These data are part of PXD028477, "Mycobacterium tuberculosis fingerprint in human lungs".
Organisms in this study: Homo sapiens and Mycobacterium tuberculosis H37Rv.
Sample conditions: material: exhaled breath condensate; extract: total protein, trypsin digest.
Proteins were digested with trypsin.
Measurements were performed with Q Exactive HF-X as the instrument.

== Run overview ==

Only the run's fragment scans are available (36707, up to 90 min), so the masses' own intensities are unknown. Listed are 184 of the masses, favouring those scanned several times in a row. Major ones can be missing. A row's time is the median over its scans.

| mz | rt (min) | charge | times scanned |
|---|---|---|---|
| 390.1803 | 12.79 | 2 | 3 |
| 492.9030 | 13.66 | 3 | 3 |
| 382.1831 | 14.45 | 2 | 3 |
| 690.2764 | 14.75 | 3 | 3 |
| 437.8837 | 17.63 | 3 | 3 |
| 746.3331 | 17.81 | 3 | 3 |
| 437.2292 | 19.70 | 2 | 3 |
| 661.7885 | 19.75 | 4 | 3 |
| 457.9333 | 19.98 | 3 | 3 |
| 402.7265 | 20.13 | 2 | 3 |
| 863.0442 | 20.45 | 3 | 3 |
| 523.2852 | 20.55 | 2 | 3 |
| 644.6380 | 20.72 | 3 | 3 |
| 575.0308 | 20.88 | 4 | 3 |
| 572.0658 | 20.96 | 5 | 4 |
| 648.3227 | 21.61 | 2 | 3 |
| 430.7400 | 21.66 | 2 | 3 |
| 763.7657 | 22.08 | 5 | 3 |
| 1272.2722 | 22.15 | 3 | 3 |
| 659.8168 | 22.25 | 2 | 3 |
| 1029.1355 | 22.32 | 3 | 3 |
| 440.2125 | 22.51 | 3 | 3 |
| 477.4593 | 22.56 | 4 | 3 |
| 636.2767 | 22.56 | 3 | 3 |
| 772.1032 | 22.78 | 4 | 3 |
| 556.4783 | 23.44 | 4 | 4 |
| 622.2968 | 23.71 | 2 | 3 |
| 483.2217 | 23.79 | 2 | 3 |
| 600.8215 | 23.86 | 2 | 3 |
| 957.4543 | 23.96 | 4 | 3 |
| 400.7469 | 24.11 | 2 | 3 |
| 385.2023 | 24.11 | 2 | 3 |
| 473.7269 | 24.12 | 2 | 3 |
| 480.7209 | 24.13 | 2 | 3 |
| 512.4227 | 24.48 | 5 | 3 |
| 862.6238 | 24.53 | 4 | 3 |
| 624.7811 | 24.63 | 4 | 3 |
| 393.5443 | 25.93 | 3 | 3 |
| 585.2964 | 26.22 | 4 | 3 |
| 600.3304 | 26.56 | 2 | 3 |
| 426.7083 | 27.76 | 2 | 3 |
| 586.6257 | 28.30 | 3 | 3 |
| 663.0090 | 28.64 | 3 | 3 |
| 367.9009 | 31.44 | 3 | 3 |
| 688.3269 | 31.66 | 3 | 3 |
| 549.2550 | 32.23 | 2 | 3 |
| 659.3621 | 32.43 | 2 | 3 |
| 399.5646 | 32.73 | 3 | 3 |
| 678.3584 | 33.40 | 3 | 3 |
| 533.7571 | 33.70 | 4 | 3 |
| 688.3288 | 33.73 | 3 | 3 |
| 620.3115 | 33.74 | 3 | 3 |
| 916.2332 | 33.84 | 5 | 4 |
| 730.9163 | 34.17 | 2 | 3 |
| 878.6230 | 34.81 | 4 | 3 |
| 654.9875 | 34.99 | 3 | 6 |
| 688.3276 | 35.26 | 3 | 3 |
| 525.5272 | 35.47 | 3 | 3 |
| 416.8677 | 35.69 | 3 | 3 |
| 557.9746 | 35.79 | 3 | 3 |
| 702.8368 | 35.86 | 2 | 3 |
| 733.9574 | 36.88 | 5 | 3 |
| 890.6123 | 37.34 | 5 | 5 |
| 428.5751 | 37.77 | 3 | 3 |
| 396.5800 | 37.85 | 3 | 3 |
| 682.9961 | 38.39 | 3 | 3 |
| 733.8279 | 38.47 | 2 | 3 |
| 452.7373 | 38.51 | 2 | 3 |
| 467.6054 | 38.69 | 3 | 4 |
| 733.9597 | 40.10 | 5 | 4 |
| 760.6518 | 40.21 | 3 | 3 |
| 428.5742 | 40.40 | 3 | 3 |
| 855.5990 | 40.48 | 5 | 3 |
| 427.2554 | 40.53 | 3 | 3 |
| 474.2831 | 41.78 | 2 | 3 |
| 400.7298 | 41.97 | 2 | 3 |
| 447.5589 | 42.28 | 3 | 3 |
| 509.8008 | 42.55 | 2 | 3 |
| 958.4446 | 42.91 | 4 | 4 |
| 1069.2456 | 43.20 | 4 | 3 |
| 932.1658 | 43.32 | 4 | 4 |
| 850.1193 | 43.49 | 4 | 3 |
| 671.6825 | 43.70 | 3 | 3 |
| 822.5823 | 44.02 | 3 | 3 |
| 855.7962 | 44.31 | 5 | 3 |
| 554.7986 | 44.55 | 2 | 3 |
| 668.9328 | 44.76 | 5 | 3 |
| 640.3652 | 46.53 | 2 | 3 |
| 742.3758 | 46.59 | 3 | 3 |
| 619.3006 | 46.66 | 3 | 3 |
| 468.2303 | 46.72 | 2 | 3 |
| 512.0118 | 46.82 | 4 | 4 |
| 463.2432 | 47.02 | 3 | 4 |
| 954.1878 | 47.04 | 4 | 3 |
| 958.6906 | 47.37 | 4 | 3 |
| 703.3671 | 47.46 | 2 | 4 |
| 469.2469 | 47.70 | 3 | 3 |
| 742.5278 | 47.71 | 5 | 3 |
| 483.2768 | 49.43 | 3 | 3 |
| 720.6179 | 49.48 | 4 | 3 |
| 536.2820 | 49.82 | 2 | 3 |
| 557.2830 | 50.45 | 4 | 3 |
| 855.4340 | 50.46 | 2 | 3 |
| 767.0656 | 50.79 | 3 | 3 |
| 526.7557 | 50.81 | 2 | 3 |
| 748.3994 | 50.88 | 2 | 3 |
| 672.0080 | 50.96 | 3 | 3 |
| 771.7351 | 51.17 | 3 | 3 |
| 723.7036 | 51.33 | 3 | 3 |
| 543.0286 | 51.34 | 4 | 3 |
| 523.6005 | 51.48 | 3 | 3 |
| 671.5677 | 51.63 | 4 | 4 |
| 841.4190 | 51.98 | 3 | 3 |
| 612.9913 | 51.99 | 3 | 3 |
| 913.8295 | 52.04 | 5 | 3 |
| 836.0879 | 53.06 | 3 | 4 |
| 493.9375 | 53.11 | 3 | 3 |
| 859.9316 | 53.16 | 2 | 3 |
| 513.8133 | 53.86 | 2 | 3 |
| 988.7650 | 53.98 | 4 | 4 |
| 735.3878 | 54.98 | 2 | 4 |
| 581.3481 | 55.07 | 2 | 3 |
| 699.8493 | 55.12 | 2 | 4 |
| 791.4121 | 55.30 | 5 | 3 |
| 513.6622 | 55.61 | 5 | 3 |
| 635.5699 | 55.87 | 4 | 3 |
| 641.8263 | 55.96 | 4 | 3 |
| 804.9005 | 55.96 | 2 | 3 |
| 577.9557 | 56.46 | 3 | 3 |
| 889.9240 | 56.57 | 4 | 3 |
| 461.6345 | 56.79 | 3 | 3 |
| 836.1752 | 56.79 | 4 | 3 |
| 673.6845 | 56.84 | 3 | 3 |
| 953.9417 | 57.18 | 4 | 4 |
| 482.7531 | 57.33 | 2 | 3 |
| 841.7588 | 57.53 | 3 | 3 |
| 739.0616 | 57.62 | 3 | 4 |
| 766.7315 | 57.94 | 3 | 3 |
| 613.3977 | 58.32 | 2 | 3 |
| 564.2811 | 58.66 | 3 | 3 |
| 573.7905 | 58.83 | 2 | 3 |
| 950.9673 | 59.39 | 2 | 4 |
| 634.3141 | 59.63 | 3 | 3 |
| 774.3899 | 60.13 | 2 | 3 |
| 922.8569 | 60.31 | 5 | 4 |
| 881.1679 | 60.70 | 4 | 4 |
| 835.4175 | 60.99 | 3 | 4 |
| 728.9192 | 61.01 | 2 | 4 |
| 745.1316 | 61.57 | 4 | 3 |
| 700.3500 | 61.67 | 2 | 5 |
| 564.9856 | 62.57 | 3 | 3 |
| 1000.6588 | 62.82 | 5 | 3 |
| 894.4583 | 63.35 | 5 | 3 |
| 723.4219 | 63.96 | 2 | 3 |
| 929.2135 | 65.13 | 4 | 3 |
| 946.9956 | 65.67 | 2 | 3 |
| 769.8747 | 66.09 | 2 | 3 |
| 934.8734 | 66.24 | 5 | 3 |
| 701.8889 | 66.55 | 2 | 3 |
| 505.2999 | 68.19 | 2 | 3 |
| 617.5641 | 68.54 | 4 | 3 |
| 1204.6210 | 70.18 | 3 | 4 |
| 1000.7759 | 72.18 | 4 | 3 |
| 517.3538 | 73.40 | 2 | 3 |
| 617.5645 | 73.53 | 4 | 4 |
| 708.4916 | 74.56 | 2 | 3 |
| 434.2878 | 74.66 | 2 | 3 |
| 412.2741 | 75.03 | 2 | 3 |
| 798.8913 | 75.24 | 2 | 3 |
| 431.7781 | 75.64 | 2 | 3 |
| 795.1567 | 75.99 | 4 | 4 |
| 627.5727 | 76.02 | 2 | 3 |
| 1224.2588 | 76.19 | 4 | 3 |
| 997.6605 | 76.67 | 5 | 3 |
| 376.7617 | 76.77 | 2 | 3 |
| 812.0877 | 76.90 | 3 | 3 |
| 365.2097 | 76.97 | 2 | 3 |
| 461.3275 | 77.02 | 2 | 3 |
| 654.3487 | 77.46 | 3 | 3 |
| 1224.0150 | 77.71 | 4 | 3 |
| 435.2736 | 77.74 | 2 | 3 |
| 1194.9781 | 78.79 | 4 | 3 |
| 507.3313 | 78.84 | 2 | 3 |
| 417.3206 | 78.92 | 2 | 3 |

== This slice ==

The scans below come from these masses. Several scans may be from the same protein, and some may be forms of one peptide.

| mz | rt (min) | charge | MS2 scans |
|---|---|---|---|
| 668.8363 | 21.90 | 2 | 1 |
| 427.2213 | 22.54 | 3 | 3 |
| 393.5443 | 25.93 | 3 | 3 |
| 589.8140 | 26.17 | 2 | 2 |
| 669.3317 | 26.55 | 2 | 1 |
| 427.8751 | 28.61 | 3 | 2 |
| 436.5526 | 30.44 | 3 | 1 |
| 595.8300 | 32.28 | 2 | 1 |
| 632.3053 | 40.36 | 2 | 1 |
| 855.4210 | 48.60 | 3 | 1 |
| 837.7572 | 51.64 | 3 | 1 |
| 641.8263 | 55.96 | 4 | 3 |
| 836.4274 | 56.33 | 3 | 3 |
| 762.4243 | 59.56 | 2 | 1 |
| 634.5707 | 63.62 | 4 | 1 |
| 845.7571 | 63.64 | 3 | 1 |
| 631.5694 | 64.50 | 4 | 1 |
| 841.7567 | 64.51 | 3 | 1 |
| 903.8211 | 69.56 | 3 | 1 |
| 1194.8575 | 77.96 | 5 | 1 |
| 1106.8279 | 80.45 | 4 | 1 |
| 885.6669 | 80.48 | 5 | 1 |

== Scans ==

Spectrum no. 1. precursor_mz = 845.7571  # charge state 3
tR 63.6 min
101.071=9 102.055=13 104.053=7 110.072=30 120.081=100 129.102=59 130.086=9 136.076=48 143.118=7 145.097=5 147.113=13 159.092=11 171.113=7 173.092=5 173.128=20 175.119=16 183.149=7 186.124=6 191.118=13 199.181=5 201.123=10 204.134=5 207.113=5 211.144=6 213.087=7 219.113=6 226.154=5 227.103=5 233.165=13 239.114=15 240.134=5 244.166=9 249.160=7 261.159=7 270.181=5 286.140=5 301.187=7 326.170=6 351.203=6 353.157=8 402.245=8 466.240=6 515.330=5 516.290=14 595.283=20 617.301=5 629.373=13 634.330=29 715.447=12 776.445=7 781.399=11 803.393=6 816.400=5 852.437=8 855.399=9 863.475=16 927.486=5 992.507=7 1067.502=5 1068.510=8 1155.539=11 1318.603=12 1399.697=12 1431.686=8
Ranking:
1. TVGGK[+27.9949]EDVIWELLNHAQEHFGK [0.25]
2. [+27.9949]-TVGGKEDVIWELLNHAQEHFGK [0.10]
3. anything else [0.65]
Localization is not certain.
Ions assigned for the first candidate: 101.071 imm(Q), 102.055 imm(E), 110.072 imm(H), 120.081 imm(F), 129.102 y1-18, 130.086 y1-17, 147.113 y1, 159.092 imm(W), 173.128 a2, 186.124 y2-18, 201.123 b2, 204.134 y2, 240.134 b3-18, 351.203 y3, 617.301 y5, 816.400 y7, 852.437 y14-18^2, 927.486 b9, 1067.502 y9

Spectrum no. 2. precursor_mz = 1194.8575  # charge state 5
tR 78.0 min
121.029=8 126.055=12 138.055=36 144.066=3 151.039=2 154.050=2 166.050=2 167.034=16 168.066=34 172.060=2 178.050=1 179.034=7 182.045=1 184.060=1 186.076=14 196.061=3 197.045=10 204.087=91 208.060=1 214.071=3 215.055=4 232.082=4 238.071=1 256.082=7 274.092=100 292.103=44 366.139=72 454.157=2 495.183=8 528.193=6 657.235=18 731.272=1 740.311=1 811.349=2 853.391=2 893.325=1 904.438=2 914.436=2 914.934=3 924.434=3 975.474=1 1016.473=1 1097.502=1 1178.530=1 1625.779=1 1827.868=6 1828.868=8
Ranking: none found

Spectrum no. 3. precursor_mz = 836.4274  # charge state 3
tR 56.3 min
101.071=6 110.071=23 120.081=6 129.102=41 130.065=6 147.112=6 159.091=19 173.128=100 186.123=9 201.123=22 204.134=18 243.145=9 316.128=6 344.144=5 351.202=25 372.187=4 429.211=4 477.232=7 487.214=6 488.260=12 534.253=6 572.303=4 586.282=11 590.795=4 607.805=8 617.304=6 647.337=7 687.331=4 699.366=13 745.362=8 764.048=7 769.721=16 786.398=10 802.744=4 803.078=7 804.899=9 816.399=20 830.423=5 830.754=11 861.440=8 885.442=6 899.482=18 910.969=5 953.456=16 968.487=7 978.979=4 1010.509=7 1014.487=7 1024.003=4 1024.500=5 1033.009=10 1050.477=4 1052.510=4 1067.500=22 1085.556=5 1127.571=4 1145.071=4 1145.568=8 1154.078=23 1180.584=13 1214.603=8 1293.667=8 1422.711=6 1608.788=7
Ranking:
1. TVGGKEDVIWELLNHAQEHFGK [0.99]
Ions assigned: 101.071 imm(Q), 110.071 imm(H), 120.081 imm(F), 129.102 y1-18, 147.112 y1, 159.091 imm(W), 173.128 a2, 186.123 y2-18, 201.123 b2, 204.134 y2, 243.145 int GGK, 316.128 int WE, 344.144 int EDV, 351.202 y3, 372.187 int GGKE, 429.211 int IWE, 477.232 y8^2, 488.260 y4, 534.253 y9^2, 572.303 b6, 590.795 y10^2, 607.805 b11^2, 617.304 y5, 647.337 y11^2, 687.331 b7, 745.362 y6, 769.721 y20^3, 786.398 b8, 802.744 y21^3, 803.078 y21^3+i, 804.899 y13^2, 816.399 y7, 830.423 prec-18^3, 830.754 prec-17^3, 861.440 y14^2, 899.482 b9, 910.969 y15^2, 953.456 y8, 968.487 y16^2, 1010.509 b18^2, 1024.003 y17-18^2, 1024.500 y17-17^2, 1033.009 y17^2, 1050.477 y9-17, 1067.500 y9, 1085.556 b10, 1145.071 y20-18^2, 1145.568 y20-17^2, 1154.078 y20^2, 1180.584 y10, 1214.603 b11, 1293.667 y11, 1422.711 y12, 1608.788 y13

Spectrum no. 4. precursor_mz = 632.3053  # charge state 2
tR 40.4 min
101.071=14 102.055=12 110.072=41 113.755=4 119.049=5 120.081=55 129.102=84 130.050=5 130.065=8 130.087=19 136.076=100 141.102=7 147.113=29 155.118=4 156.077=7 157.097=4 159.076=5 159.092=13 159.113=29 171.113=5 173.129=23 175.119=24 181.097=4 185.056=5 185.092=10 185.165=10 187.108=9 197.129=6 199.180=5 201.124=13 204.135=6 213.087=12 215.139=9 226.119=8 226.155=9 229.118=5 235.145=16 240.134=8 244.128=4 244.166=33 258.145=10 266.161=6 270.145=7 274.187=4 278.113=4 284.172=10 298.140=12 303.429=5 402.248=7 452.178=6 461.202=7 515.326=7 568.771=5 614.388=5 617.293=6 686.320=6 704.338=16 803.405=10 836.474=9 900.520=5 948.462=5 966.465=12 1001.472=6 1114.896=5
Ranking:
1. SD[-18.0106]LYVSDAFHK [0.55]
2. S[-18.0106]DLYVSDAFHK [0.35]
Localization is not certain.
Ions assigned for the first candidate: 110.072 imm(H), 120.081 imm(F), 129.102 y1-18, 130.087 y1-17, 136.076 imm(Y), 147.113 y1, 159.113 int VS-28, 185.056 b2, 187.108 int VS, 266.161 y2-18, 270.145 a3, 284.172 y2, 298.140 b3, 461.202 b4, 686.320 y6-18, 704.338 y6, 803.405 y7, 948.462 y8-18, 966.465 y8

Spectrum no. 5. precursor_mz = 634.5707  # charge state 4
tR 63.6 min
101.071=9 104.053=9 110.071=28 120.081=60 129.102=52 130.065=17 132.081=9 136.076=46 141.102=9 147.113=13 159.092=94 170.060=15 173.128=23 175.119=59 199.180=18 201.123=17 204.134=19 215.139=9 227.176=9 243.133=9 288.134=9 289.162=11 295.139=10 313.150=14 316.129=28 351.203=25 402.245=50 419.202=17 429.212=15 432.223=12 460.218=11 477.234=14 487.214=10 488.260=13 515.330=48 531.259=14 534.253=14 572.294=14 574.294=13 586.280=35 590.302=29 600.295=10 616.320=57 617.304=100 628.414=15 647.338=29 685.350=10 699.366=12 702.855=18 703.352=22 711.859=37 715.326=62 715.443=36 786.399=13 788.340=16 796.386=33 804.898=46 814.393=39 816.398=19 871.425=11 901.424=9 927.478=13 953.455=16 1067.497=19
Ranking:
1. [+27.9949]-TVGGKEDVIWELLNHAQEHFGK [0.20]
2. TVGGK[+27.9949]EDVIWELLNHAQEHFGK [0.10]
3. anything else [0.70]
Localization is not certain.
Ions assigned for the first candidate: 101.071 imm(Q), 110.071 imm(H), 120.081 imm(F), 129.102 y1-18, 147.113 y1, 159.092 imm(W), 199.180 int LL-28, 201.123 a2, 204.134 y2, 215.139 int EL-28, 227.176 int LL, 243.133 int EL, 288.134 int WE-28, 316.129 int WE, 351.203 y3, 429.212 int IWE, 477.234 y8^2, 488.260 y4, 534.253 y9^2, 600.295 b6, 617.304 y5, 647.338 y11^2, 702.855 y12-18^2, 703.352 y12-17^2, 711.859 y12^2, 715.326 b7, 786.399 a8, 796.386 b8-18, 804.898 y13^2, 814.393 b8, 816.398 y7, 927.478 b9, 953.455 y8, 1067.497 y9

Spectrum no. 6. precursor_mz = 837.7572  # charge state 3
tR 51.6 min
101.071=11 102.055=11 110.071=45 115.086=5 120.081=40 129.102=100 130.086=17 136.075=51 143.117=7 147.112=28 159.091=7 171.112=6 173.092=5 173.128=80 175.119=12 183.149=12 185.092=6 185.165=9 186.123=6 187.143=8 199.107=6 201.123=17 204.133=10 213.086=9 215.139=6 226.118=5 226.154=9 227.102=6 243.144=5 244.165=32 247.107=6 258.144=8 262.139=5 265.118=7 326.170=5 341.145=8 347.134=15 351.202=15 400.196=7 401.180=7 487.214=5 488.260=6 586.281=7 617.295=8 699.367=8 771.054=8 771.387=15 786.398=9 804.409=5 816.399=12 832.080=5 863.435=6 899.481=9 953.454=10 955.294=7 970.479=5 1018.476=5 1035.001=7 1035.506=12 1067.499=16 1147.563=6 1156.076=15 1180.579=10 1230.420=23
Relative to scan 3, the neutral mass is about 3.99 Da heavier. The peaks in common include that scan's y2, y3, y4, y5, y7, y8, y9 and y10. Shifted by that mass, divided by the ion's charge: scan 3's y14^2 to 863.435, y16^2 to 970.479, y17^2 to 1035.001, y20^2 to 1156.076, y20^3 to 771.054.
Ranking:
1. TVGGKEDVIW[+3.9949]ELLNHAQEHFGK [0.85]
2. anything else [0.15]
Ions assigned: 101.071 imm(Q), 102.055 imm(E), 110.071 imm(H), 120.081 imm(F), 129.102 y1-18, 130.086 y1-17, 147.112 y1, 159.091 imm(W), 173.128 a2, 186.123 y2-18, 201.123 b2, 204.133 y2, 243.144 int GGK, 258.144 b3, 351.202 y3, 488.260 y4, 617.295 y5, 771.054 y20^3, 771.387 b14-17^2, 786.398 b8, 816.399 y7, 832.080 prec-17^3, 863.435 y14^2, 899.481 b9, 953.454 y8, 970.479 y16^2, 1035.001 y17^2, 1035.506 y17^2+i, 1067.499 y9, 1147.563 y20-17^2, 1156.076 y20^2, 1180.579 y10

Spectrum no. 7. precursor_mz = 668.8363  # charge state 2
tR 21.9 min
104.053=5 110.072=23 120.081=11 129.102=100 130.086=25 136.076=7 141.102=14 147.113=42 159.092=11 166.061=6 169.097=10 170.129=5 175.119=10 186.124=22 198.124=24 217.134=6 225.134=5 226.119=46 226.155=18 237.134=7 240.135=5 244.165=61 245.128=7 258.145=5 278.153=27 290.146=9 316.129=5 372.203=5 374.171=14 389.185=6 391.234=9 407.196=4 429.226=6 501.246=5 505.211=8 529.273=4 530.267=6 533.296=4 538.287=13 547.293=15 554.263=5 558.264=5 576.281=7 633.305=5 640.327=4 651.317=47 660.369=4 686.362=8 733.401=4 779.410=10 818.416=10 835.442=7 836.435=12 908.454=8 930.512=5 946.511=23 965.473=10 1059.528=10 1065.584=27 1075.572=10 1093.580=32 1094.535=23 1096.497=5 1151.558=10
Ranking:
1. GKWEK[+57.0215]PFEMK [0.70]
2. anything else [0.30]
Ions assigned: 104.053 imm(M), 120.081 imm(F), 129.102 y1-18, 130.086 y1-17, 147.113 y1, 159.092 imm(W), 169.097 b2-17, 186.124 b2, 278.153 y2, 372.203 b3, 374.171 int PFE, 389.185 y3-18, 407.196 y3, 501.246 b4, 505.211 int PFEM, 530.267 b8^2, 554.263 y4, 576.281 y8^2, 633.305 y5-18, 640.327 y9^2, 651.317 y5, 686.362 b5, 818.416 y6-18, 836.435 y6, 965.473 y7, 1059.528 b8, 1151.558 y8

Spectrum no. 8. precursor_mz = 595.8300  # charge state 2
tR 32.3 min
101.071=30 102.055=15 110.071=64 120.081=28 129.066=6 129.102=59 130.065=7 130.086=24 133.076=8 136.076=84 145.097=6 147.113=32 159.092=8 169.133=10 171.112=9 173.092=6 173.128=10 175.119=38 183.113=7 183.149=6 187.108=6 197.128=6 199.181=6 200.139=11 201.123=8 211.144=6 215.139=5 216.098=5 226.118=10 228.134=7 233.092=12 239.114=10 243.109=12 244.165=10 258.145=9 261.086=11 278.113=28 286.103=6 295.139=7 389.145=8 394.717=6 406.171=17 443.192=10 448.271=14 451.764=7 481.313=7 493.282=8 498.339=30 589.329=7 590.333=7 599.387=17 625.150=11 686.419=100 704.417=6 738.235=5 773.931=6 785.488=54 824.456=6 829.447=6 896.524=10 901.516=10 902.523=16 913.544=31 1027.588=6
Ranking:
1. YNQVSTPLLR [0.99]
Ions assigned: 101.071 imm(Q), 136.076 imm(Y), 175.119 y1, 183.149 int PL-28, 187.108 int VS, 200.139 int QV-28, 211.144 int PL, 228.134 int QV, 243.109 int NQ, 261.086 b2-17, 278.113 b2, 389.145 b3-17, 406.171 b3, 448.271 y8-18^2, 481.313 y4-17, 498.339 y4, 599.387 y5, 686.419 y6, 785.488 y7, 896.524 y8-17, 913.544 y8, 1027.588 y9

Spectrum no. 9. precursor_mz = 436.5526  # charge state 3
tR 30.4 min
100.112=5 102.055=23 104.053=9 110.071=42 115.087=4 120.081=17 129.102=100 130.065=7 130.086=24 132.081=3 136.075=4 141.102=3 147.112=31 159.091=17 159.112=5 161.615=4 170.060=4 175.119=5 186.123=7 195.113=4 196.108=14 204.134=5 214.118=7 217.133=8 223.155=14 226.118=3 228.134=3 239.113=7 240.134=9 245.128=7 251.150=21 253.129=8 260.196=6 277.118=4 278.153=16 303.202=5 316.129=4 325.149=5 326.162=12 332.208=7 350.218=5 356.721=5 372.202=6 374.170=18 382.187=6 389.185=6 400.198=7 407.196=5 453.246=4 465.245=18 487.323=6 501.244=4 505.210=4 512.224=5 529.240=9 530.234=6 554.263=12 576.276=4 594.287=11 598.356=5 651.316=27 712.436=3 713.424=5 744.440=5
Ranking:
1. [+27.9949]-GKWEKPFEMK [0.70]
2. GKWEK[+27.9949]PFEMK [0.10]
3. anything else [0.20]
Localization is not certain.
Ions assigned for the first candidate: 102.055 imm(E), 104.053 imm(M), 120.081 imm(F), 129.102 y1-18, 130.086 y1-17, 147.112 y1, 159.091 imm(W), 186.123 a2, 196.108 b2-18, 214.118 b2, 278.153 y2, 326.162 y5^2, 372.202 a3, 374.170 int PFE, 382.187 b3-18, 389.185 y3-18, 400.198 b3, 407.196 y3, 501.244 a4, 505.210 int PFEM, 529.240 b4, 554.263 y4, 651.316 y5

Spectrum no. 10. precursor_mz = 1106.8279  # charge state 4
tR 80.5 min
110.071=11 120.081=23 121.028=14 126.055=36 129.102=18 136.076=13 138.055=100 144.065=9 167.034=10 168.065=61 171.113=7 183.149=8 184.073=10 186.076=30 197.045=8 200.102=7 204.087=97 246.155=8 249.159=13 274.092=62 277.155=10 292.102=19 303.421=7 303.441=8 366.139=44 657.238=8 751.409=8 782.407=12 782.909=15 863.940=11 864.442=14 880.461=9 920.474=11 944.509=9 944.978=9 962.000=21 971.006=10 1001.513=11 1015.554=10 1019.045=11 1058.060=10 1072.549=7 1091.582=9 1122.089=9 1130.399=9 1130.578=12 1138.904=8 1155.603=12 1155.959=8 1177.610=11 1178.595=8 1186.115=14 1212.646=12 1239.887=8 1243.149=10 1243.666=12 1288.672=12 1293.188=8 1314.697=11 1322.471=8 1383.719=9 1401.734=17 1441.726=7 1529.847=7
Ranking:
1. YIFHSFIERLWAYLTIQQLLEQMVSALDAEKQALEAR [0.99]
Ions assigned: 110.071 imm(H), 120.081 imm(F), 136.076 imm(Y), 246.155 y2, 249.159 a2, 277.155 b2, 782.407 b12^2, 782.909 b12^2+i, 863.940 b13^2, 864.442 b13^2+i, 880.461 y16^2, 920.474 b14^2, 944.509 y8, 944.978 y17^2, 962.000 b15-18^2, 971.006 b15^2, 1001.513 y18^2, 1015.554 y9, 1019.045 b16-17^2, 1058.060 y19^2, 1091.582 b17^2, 1122.089 y20^2, 1130.578 y10, 1155.603 b18^2, 1177.610 y21-17^2, 1186.115 y21^2, 1243.666 y11, 1288.672 y33^3, 1293.188 y23^2, 1314.697 y12, 1383.719 y13-18, 1401.734 y13

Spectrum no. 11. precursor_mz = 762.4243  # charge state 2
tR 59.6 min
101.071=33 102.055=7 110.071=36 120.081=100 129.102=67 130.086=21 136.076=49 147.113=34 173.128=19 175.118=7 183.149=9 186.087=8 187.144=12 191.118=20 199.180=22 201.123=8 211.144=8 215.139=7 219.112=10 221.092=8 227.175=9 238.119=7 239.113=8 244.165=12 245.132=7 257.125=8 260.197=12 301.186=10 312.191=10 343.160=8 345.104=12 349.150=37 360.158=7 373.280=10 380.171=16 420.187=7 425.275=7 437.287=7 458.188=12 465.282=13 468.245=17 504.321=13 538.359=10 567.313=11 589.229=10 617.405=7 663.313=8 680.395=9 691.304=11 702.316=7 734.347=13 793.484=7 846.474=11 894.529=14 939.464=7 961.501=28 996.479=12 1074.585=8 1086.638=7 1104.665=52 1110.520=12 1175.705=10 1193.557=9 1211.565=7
Ranking:
1. YGQAPLTLLVGYTK [0.99]
Ions assigned: 101.071 imm(Q), 129.102 y1-18, 130.086 y1-17, 136.076 imm(Y), 147.113 y1, 221.092 b2, 257.125 int GQA, 312.191 int PLT, 349.150 b3, 420.187 b4, 425.275 int PLTL, 468.245 y4, 538.359 int PLTLL, 567.313 y5, 680.395 y6, 793.484 y7, 894.529 y8, 1104.665 y10, 1175.705 y11

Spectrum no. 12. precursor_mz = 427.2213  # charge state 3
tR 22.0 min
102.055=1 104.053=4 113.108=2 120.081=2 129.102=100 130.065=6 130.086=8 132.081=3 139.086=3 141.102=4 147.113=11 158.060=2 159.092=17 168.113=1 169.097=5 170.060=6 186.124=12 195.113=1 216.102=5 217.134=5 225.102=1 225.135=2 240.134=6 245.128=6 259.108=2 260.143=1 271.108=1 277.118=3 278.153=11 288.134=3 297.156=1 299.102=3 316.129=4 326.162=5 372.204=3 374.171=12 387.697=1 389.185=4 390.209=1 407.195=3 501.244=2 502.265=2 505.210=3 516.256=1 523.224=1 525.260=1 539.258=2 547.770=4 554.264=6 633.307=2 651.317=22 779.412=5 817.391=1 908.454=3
Ranking:
1. GKWEKPFEMK [0.99]
Ions assigned: 102.055 imm(E), 104.053 imm(M), 120.081 imm(F), 129.102 y1-18, 130.086 y1-17, 147.113 y1, 159.092 imm(W), 168.113 b2-18, 169.097 b2-17, 186.124 b2, 217.134 int PF-28, 245.128 int PF, 259.108 int FE-18, 260.143 y2-18, 277.118 int FE, 278.153 y2, 288.134 int WE-28, 316.129 int WE, 326.162 y5^2, 372.204 b3, 374.171 int PFE, 389.185 y3-18, 390.209 y6^2, 407.195 y3, 501.244 b4, 502.265 int EKPF, 505.210 int PFEM, 539.258 y8-17^2, 547.770 y8^2, 554.264 y4, 633.307 y5-18, 651.317 y5, 779.412 y6, 908.454 y7

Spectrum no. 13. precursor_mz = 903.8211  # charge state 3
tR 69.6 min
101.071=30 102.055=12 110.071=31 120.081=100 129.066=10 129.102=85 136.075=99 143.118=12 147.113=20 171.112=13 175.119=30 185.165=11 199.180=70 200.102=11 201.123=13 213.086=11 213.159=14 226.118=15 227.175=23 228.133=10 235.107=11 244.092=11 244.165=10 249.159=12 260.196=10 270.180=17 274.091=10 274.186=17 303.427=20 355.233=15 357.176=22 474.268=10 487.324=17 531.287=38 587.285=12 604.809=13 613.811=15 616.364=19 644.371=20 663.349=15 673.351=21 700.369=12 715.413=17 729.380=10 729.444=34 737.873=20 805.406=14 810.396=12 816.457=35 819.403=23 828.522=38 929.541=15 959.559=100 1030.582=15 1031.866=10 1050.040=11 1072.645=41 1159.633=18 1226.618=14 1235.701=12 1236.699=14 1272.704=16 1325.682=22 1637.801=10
Ranking:
1. LIQKKLEDDFDEYIMVIENIIK [0.99]
Ions assigned: 101.071 imm(Q), 102.055 imm(E), 120.081 imm(F), 129.102 y1-18, 136.075 imm(Y), 147.113 y1, 185.165 int VI-28, 199.180 a2, 213.159 int VI, 227.175 b2, 228.133 int NI, 244.092 int EN, 244.165 y4^2, 260.196 y2, 355.233 b3, 357.176 int IEN, 487.324 y4, 616.364 y5, 673.351 b11^2, 729.444 y6, 737.873 b12^2, 805.406 y13-17^2, 810.396 b13-18^2, 819.403 b13^2, 828.522 y7, 959.559 y8, 1072.645 y9, 1235.701 y10, 1236.699 y10+i, 1637.801 b13

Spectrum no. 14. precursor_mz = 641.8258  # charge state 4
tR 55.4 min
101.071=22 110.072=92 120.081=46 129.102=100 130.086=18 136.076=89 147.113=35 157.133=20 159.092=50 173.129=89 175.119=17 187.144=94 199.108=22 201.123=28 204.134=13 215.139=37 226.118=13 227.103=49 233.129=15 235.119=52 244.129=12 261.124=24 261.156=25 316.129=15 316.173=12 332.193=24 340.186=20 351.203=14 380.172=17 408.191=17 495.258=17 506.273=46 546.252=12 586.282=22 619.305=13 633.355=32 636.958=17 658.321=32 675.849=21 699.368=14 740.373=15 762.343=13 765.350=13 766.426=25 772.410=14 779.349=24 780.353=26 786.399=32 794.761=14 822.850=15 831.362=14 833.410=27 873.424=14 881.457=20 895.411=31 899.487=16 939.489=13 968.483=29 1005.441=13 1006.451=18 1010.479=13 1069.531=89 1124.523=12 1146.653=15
Relative to scan 3, this peptide measures about 57.01 Da heavier. Recurring here: scan 3's b2, b8, b9, y1, y2 and y3. Moved by the same mass, divided by the ion's charge: scan 3's y7 to 873.424, y8 to 1010.479, y9 to 1124.523, y10^2 to 619.305, y11^2 to 675.849.
Ranking:
1. TVGGKEDVIWELLNHAQEH[+57.0215]FGK [0.55]
2. TVGGKEDVIWELLNHAQE[+57.0215]HFGK [0.15]
3. anything else [0.30]
Localization is not certain.
Ions assigned for the first candidate: 101.071 imm(Q), 110.072 imm(H), 120.081 imm(F), 129.102 y1-18, 130.086 y1-17, 147.113 y1, 159.092 imm(W), 173.129 a2, 201.123 b2, 204.134 y2, 351.203 y3, 619.305 y10^2, 675.849 y11^2, 740.373 y12^2, 786.399 b8, 833.410 y13^2, 873.424 y7, 899.487 b9, 939.489 y15^2, 1010.479 y8, 1124.523 y9

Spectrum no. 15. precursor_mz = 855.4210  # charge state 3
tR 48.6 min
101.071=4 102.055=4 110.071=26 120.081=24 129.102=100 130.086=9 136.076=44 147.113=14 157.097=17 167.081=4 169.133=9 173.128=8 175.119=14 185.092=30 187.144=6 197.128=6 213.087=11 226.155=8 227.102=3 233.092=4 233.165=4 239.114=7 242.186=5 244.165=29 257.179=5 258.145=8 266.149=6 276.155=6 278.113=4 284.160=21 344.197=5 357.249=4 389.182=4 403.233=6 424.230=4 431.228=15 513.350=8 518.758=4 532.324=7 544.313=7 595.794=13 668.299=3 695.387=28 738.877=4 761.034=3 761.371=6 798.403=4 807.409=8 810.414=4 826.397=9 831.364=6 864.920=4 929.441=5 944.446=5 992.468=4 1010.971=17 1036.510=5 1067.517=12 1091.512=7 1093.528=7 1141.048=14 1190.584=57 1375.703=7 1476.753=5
Ranking:
1. SPVFLYEDHTGKPGPEDYPLFR [0.99]
Protein: Collagen alpha-1(V) chain (COL5A1, P20908)
Ions assigned: 102.055 imm(E), 110.071 imm(H), 120.081 imm(F), 136.076 imm(Y), 157.097 a2, 167.081 b2-18, 169.133 int PV-28, 175.119 y1, 185.092 b2, 197.128 int PV, 226.155 int KP, 227.102 int PE, 239.114 int HT, 266.149 b3-18, 284.160 b3, 344.197 int PVF, 403.233 a4, 424.230 int HTGK, 431.228 b4, 518.758 y8^2, 532.324 y4, 544.313 b5, 595.794 y10^2, 695.387 y5, 738.877 y13^2, 761.034 y19^3, 761.371 y19^3+i, 798.403 y14-18^2, 807.409 y14^2, 810.414 y6, 864.920 y15^2, 929.441 y16^2, 1010.971 y17^2, 1036.510 y8, 1067.517 y18^2, 1093.528 y9, 1141.048 y19^2, 1190.584 y10, 1375.703 y12, 1476.753 y13

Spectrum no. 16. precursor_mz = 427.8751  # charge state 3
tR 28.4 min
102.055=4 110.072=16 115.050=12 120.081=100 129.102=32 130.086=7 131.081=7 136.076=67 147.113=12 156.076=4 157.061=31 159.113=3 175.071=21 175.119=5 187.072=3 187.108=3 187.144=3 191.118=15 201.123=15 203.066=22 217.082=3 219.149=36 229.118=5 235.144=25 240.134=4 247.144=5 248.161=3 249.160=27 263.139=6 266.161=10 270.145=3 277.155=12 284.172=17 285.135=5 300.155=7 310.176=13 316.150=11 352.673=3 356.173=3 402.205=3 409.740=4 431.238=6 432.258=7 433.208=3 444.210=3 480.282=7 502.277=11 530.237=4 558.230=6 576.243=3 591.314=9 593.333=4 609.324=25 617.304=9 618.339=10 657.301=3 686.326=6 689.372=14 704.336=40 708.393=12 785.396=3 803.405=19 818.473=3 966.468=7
Ranking:
1. SDLYVSDAFHK [0.99]
Ions assigned: 110.072 imm(H), 120.081 imm(F), 129.102 y1-18, 130.086 y1-17, 136.076 imm(Y), 147.113 y1, 159.113 int VS-28, 175.071 a2, 187.072 int DA, 187.108 int VS, 201.123 int DL-28, 203.066 b2, 229.118 int DL, 235.144 int YV-28, 249.160 int LY-28, 263.139 int YV, 266.161 y2-18, 277.155 int LY, 284.172 y2, 285.135 int FH, 316.150 b3, 352.673 y6^2, 356.173 int AFH, 402.205 y7^2, 431.238 y3, 502.277 y4, 617.304 y5, 686.326 y6-18, 704.336 y6, 785.396 y7-18, 803.405 y7, 966.468 y8
Looks chimeric with: FVEGLYK, charge 2, m/z 428.23; its peaks: 247.144 b2, 310.176 y2, 433.208 b4, 480.282 y4, 609.324 y5, 708.393 y6

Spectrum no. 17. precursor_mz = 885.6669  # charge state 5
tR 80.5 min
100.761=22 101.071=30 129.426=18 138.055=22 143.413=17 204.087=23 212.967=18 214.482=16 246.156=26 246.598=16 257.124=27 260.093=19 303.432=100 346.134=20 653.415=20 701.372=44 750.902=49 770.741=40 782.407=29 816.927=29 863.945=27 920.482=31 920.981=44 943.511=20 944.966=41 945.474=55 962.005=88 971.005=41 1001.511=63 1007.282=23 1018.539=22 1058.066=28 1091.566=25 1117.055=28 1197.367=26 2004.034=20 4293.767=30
Same neutral mass as scan 10, at another charge and at about the same time. The peaks in common include scan 10's b13^2, b14^2, b15^2, b17^2, y2, y17^2, y18^2 and y19^2.
Ranking:
1. YIFHSFIERLWAYLTIQQLLEQMVSALDAEKQALEAR [0.90]
Ions assigned: 101.071 imm(Q), 246.156 y2, 257.124 int QQ, 701.372 y13^2, 750.902 y14^2, 770.741 b18^3, 782.407 b12^2, 863.945 b13^2, 920.482 b14^2, 920.981 b14^2+i, 944.966 y17^2, 945.474 y17^2+i, 962.005 b15-18^2, 971.005 b15^2, 1001.511 y18^2, 1018.539 b16-18^2, 1058.066 y19^2, 1091.566 b17^2

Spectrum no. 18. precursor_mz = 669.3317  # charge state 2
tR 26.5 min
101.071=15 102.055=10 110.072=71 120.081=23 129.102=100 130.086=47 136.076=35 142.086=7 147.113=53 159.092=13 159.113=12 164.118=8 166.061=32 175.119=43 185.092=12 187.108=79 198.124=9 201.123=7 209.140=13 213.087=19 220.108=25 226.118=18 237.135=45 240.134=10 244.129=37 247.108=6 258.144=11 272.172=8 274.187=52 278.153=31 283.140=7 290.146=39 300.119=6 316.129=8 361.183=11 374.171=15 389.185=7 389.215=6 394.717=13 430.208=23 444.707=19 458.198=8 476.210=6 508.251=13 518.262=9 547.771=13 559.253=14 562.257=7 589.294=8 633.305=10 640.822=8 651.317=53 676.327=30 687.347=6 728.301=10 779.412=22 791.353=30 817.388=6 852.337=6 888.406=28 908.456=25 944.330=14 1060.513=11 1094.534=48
Relative to scan 12, the neutral mass is about 58.01 Da heavier. Recurring here: scan 12's y1, y2, y5, y6, y7 and y8^2. Moved by the same mass: that scan's b2 to 244.129, b3 to 430.208, b4 to 559.253.
Ranking:
1. GK[+58.0055]WEKPFEMK [0.75]
2. anything else [0.25]
Ions assigned: 102.055 imm(E), 120.081 imm(F), 129.102 y1-18, 130.086 y1-17, 147.113 y1, 159.092 imm(W), 226.118 b2-18, 244.129 b2, 278.153 y2, 374.171 int PFE, 389.185 y3-18, 430.208 b3, 547.771 y8^2, 559.253 b4, 633.305 y5-18, 640.822 y9^2, 651.317 y5, 687.347 b5, 779.412 y6, 908.456 y7, 1060.513 b8, 1094.534 y8

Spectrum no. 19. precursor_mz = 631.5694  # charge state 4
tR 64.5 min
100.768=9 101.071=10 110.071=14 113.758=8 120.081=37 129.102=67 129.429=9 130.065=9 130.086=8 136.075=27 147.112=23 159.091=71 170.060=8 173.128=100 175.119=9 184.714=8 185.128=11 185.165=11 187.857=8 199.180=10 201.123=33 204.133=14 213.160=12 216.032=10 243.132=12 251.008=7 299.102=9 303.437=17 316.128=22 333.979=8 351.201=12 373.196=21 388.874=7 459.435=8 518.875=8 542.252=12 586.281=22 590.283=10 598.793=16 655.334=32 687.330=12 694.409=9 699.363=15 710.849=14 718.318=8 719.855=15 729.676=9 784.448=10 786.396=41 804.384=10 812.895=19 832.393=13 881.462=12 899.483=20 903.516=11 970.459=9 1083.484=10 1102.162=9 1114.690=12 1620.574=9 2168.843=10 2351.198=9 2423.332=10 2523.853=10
Compared with scan 3, the neutral mass is about 15.99 Da heavier. Shared peaks include scan 3's b2, b7, b8, b9, y1, y2 and y3. Shifted by that mass, divided by the ion's charge: that scan's y7 to 832.393, y9 to 1083.484, y9^2 to 542.252, y10^2 to 598.793, y11^2 to 655.334.
Ranking:
1. TVGGKEDVIWELLNHAQEH[+15.9949]FGK [0.70]
2. anything else [0.30]
Ions assigned: 101.071 imm(Q), 110.071 imm(H), 120.081 imm(F), 129.102 y1-18, 130.086 y1-17, 147.112 y1, 159.091 imm(W), 173.128 a2, 185.165 int VI-28, 201.123 b2, 204.133 y2, 213.160 int VI, 243.132 int EL, 316.128 int WE, 351.201 y3, 542.252 y9^2, 590.283 y10-17^2, 598.793 y10^2, 655.334 y11^2, 687.330 b7, 710.849 y12-18^2, 719.855 y12^2, 786.396 b8, 804.384 y13-17^2, 812.895 y13^2, 832.393 y7, 881.462 b9-18, 899.483 b9, 1083.484 y9

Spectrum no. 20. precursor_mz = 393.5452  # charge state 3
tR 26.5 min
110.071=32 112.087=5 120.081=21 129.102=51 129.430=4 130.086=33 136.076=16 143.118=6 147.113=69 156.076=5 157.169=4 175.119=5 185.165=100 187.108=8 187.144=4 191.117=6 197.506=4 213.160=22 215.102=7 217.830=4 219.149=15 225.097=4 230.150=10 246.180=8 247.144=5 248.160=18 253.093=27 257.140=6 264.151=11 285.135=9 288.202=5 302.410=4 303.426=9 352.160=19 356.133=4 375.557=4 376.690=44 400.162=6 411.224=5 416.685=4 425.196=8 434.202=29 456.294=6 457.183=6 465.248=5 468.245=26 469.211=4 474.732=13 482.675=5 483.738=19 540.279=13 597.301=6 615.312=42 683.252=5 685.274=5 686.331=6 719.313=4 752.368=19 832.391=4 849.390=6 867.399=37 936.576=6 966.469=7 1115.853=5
Ranking:
1. VLVDHFGYTK [0.99]
Ions assigned: 110.071 imm(H), 120.081 imm(F), 129.102 y1-18, 130.086 y1-17, 136.076 imm(Y), 147.113 y1, 185.165 a2, 187.108 int VD-28, 213.160 b2, 215.102 int VD, 225.097 int DH-28, 230.150 y2-18, 248.160 y2, 253.093 int DH, 257.140 int HF-28, 285.135 int HF, 352.160 int VDH, 376.690 y6^2, 400.162 int DHF, 411.224 y3, 425.196 y7-18^2, 434.202 y7^2, 457.183 int DHFG, 465.248 int LVDH, 468.245 y4, 469.211 int FGYT, 474.732 y8-18^2, 483.738 y8^2, 540.279 y9^2, 597.301 y5-18, 615.312 y5, 752.368 y6, 849.390 y7-18, 867.399 y7, 966.469 y8

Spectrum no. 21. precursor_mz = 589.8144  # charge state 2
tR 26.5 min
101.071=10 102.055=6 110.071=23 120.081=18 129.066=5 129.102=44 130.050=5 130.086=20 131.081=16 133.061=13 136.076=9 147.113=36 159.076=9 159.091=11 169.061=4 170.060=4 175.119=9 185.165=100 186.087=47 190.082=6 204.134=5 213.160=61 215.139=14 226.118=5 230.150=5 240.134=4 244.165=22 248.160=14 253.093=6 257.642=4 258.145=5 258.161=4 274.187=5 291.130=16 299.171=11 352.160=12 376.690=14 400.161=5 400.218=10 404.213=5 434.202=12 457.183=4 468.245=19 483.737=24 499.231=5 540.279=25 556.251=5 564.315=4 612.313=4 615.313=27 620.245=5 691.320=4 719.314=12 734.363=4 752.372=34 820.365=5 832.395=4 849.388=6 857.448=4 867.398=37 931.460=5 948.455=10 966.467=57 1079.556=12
Same neutral mass as scan 20, at another charge and at about the same time. The peaks in common include scan 20's y5, y6, y6^2, y7, y7^2, y8, y8^2 and y9^2.
Ranking:
1. VLVDHFGYTK [0.99]
Ions assigned: 110.071 imm(H), 120.081 imm(F), 129.102 y1-18, 130.086 y1-17, 136.076 imm(Y), 147.113 y1, 185.165 a2, 213.160 b2, 230.150 y2-18, 248.160 y2, 253.093 int DH, 352.160 int VDH, 376.690 y6^2, 400.161 int DHF, 434.202 y7^2, 457.183 int DHFG, 468.245 y4, 483.737 y8^2, 499.231 int VDHF, 540.279 y9^2, 564.315 b5, 615.313 y5, 734.363 y6-18, 752.372 y6, 849.388 y7-18, 867.398 y7, 931.460 b8, 948.455 y8-18, 966.467 y8, 1079.556 y9

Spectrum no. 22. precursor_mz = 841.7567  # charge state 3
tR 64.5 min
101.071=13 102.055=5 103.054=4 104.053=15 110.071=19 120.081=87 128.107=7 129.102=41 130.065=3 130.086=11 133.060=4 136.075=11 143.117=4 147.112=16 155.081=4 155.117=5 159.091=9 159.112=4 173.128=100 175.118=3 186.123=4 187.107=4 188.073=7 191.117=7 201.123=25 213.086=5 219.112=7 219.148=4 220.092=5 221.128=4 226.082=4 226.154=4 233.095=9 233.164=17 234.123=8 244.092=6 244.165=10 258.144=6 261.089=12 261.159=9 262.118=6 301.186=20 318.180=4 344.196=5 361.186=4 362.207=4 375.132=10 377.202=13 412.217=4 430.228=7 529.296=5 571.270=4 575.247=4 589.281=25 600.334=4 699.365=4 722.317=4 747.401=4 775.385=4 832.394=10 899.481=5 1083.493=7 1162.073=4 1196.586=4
Ranking:
1. TVGGKEDVIWELLNHAQEH[+15.9949]FGK [0.35]
2. anything else [0.65]
Ions assigned: 101.071 imm(Q), 102.055 imm(E), 110.071 imm(H), 120.081 imm(F), 129.102 y1-18, 130.086 y1-17, 147.112 y1, 159.091 imm(W), 173.128 a2, 186.123 y2-18, 187.107 y2-17, 201.123 b2, 258.144 b3, 832.394 y7, 899.481 b9, 1083.493 y9, 1162.073 y20^2, 1196.586 y10

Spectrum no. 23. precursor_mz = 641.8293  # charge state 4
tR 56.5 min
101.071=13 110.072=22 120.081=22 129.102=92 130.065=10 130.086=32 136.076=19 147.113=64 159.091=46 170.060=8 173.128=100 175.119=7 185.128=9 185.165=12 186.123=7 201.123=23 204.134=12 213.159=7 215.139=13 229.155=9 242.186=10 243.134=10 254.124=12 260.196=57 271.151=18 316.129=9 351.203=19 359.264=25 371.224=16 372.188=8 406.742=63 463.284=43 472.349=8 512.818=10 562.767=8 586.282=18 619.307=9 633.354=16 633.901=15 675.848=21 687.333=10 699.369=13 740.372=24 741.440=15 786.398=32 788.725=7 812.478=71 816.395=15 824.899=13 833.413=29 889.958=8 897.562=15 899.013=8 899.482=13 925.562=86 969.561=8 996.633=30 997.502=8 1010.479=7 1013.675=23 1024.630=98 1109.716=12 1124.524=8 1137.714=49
Relative to scan 3, this peptide measures about 57.03 Da heavier. The peaks in common include that scan's b2, b7, b8, b9, y1, y2, y3 and y7. Shifted by that mass, divided by the ion's charge: that scan's y8 to 1010.479, y9 to 1124.524, y9^2 to 562.767, y10^2 to 619.307, y11^2 to 675.848.
Ranking:
1. TVGGKEDVIWELLNH[+57.0215]AQEHFGK [0.80]
2. TVGGKEDVIWELLNHAQEH[+57.0215]FGK [0.05]
3. anything else [0.15]
Localization is not certain.
Ions assigned for the first candidate: 101.071 imm(Q), 110.072 imm(H), 120.081 imm(F), 129.102 y1-18, 130.086 y1-17, 147.113 y1, 159.091 imm(W), 173.128 a2, 186.123 y2-18, 201.123 b2, 204.134 y2, 351.203 y3, 372.188 int GGKE, 562.767 y9^2, 619.307 y10^2, 675.848 y11^2, 687.333 b7, 740.372 y12^2, 786.398 b8, 788.725 y20^3, 816.395 y7, 824.899 y13-17^2, 833.413 y13^2, 889.958 y14^2, 899.482 b9, 1010.479 y8, 1124.524 y9

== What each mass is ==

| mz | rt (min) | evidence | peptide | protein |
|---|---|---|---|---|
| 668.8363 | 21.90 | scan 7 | GKWEK[+57.0215]PFEMK (uncertain) | - |
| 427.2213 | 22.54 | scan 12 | GKWEKPFEMK | - |
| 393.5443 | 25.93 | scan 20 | VLVDHFGYTK | - |
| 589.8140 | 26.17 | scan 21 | VLVDHFGYTK | - |
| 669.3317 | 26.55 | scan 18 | GK[+58.0055]WEKPFEMK (uncertain) | - |
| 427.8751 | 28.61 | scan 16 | SDLYVSDAFHK | - |
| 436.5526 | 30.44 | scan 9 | [+27.9949]-GKWEKPFEMK (uncertain) | - |
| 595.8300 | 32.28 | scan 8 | YNQVSTPLLR | - |
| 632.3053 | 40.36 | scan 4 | SD[-18.0106]LYVSDAFHK (site uncertain) | - |
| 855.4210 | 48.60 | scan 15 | SPVFLYEDHTGKPGPEDYPLFR | COL5A1 |
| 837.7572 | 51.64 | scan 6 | TVGGKEDVIW[+3.9949]ELLNHAQEHFGK | - |
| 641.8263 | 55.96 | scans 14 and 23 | TVGGKEDVIWELLNH[+57.0215]AQEHFGK (site uncertain) | - |
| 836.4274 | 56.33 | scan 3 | TVGGKEDVIWELLNHAQEHFGK | - |
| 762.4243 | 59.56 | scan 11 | YGQAPLTLLVGYTK | - |
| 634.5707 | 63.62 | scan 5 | [+27.9949]-TVGGKEDVIWELLNHAQEHFGK (only a guess) | - |
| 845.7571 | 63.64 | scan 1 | TVGGK[+27.9949]EDVIWELLNHAQEHFGK (only a guess) | - |
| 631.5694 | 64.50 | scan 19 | TVGGKEDVIWELLNHAQEH[+15.9949]FGK (uncertain) | - |
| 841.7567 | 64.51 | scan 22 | TVGGKEDVIWELLNHAQEH[+15.9949]FGK (only a guess) | - |
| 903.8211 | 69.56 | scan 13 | LIQKKLEDDFDEYIMVIENIIK | - |
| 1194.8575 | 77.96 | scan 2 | unlabelled | - |
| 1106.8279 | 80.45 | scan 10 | YIFHSFIERLWAYLTIQQLLEQMVSALDAEKQALEAR | - |
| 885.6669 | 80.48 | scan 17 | YIFHSFIERLWAYLTIQQLLEQMVSALDAEKQALEAR | - |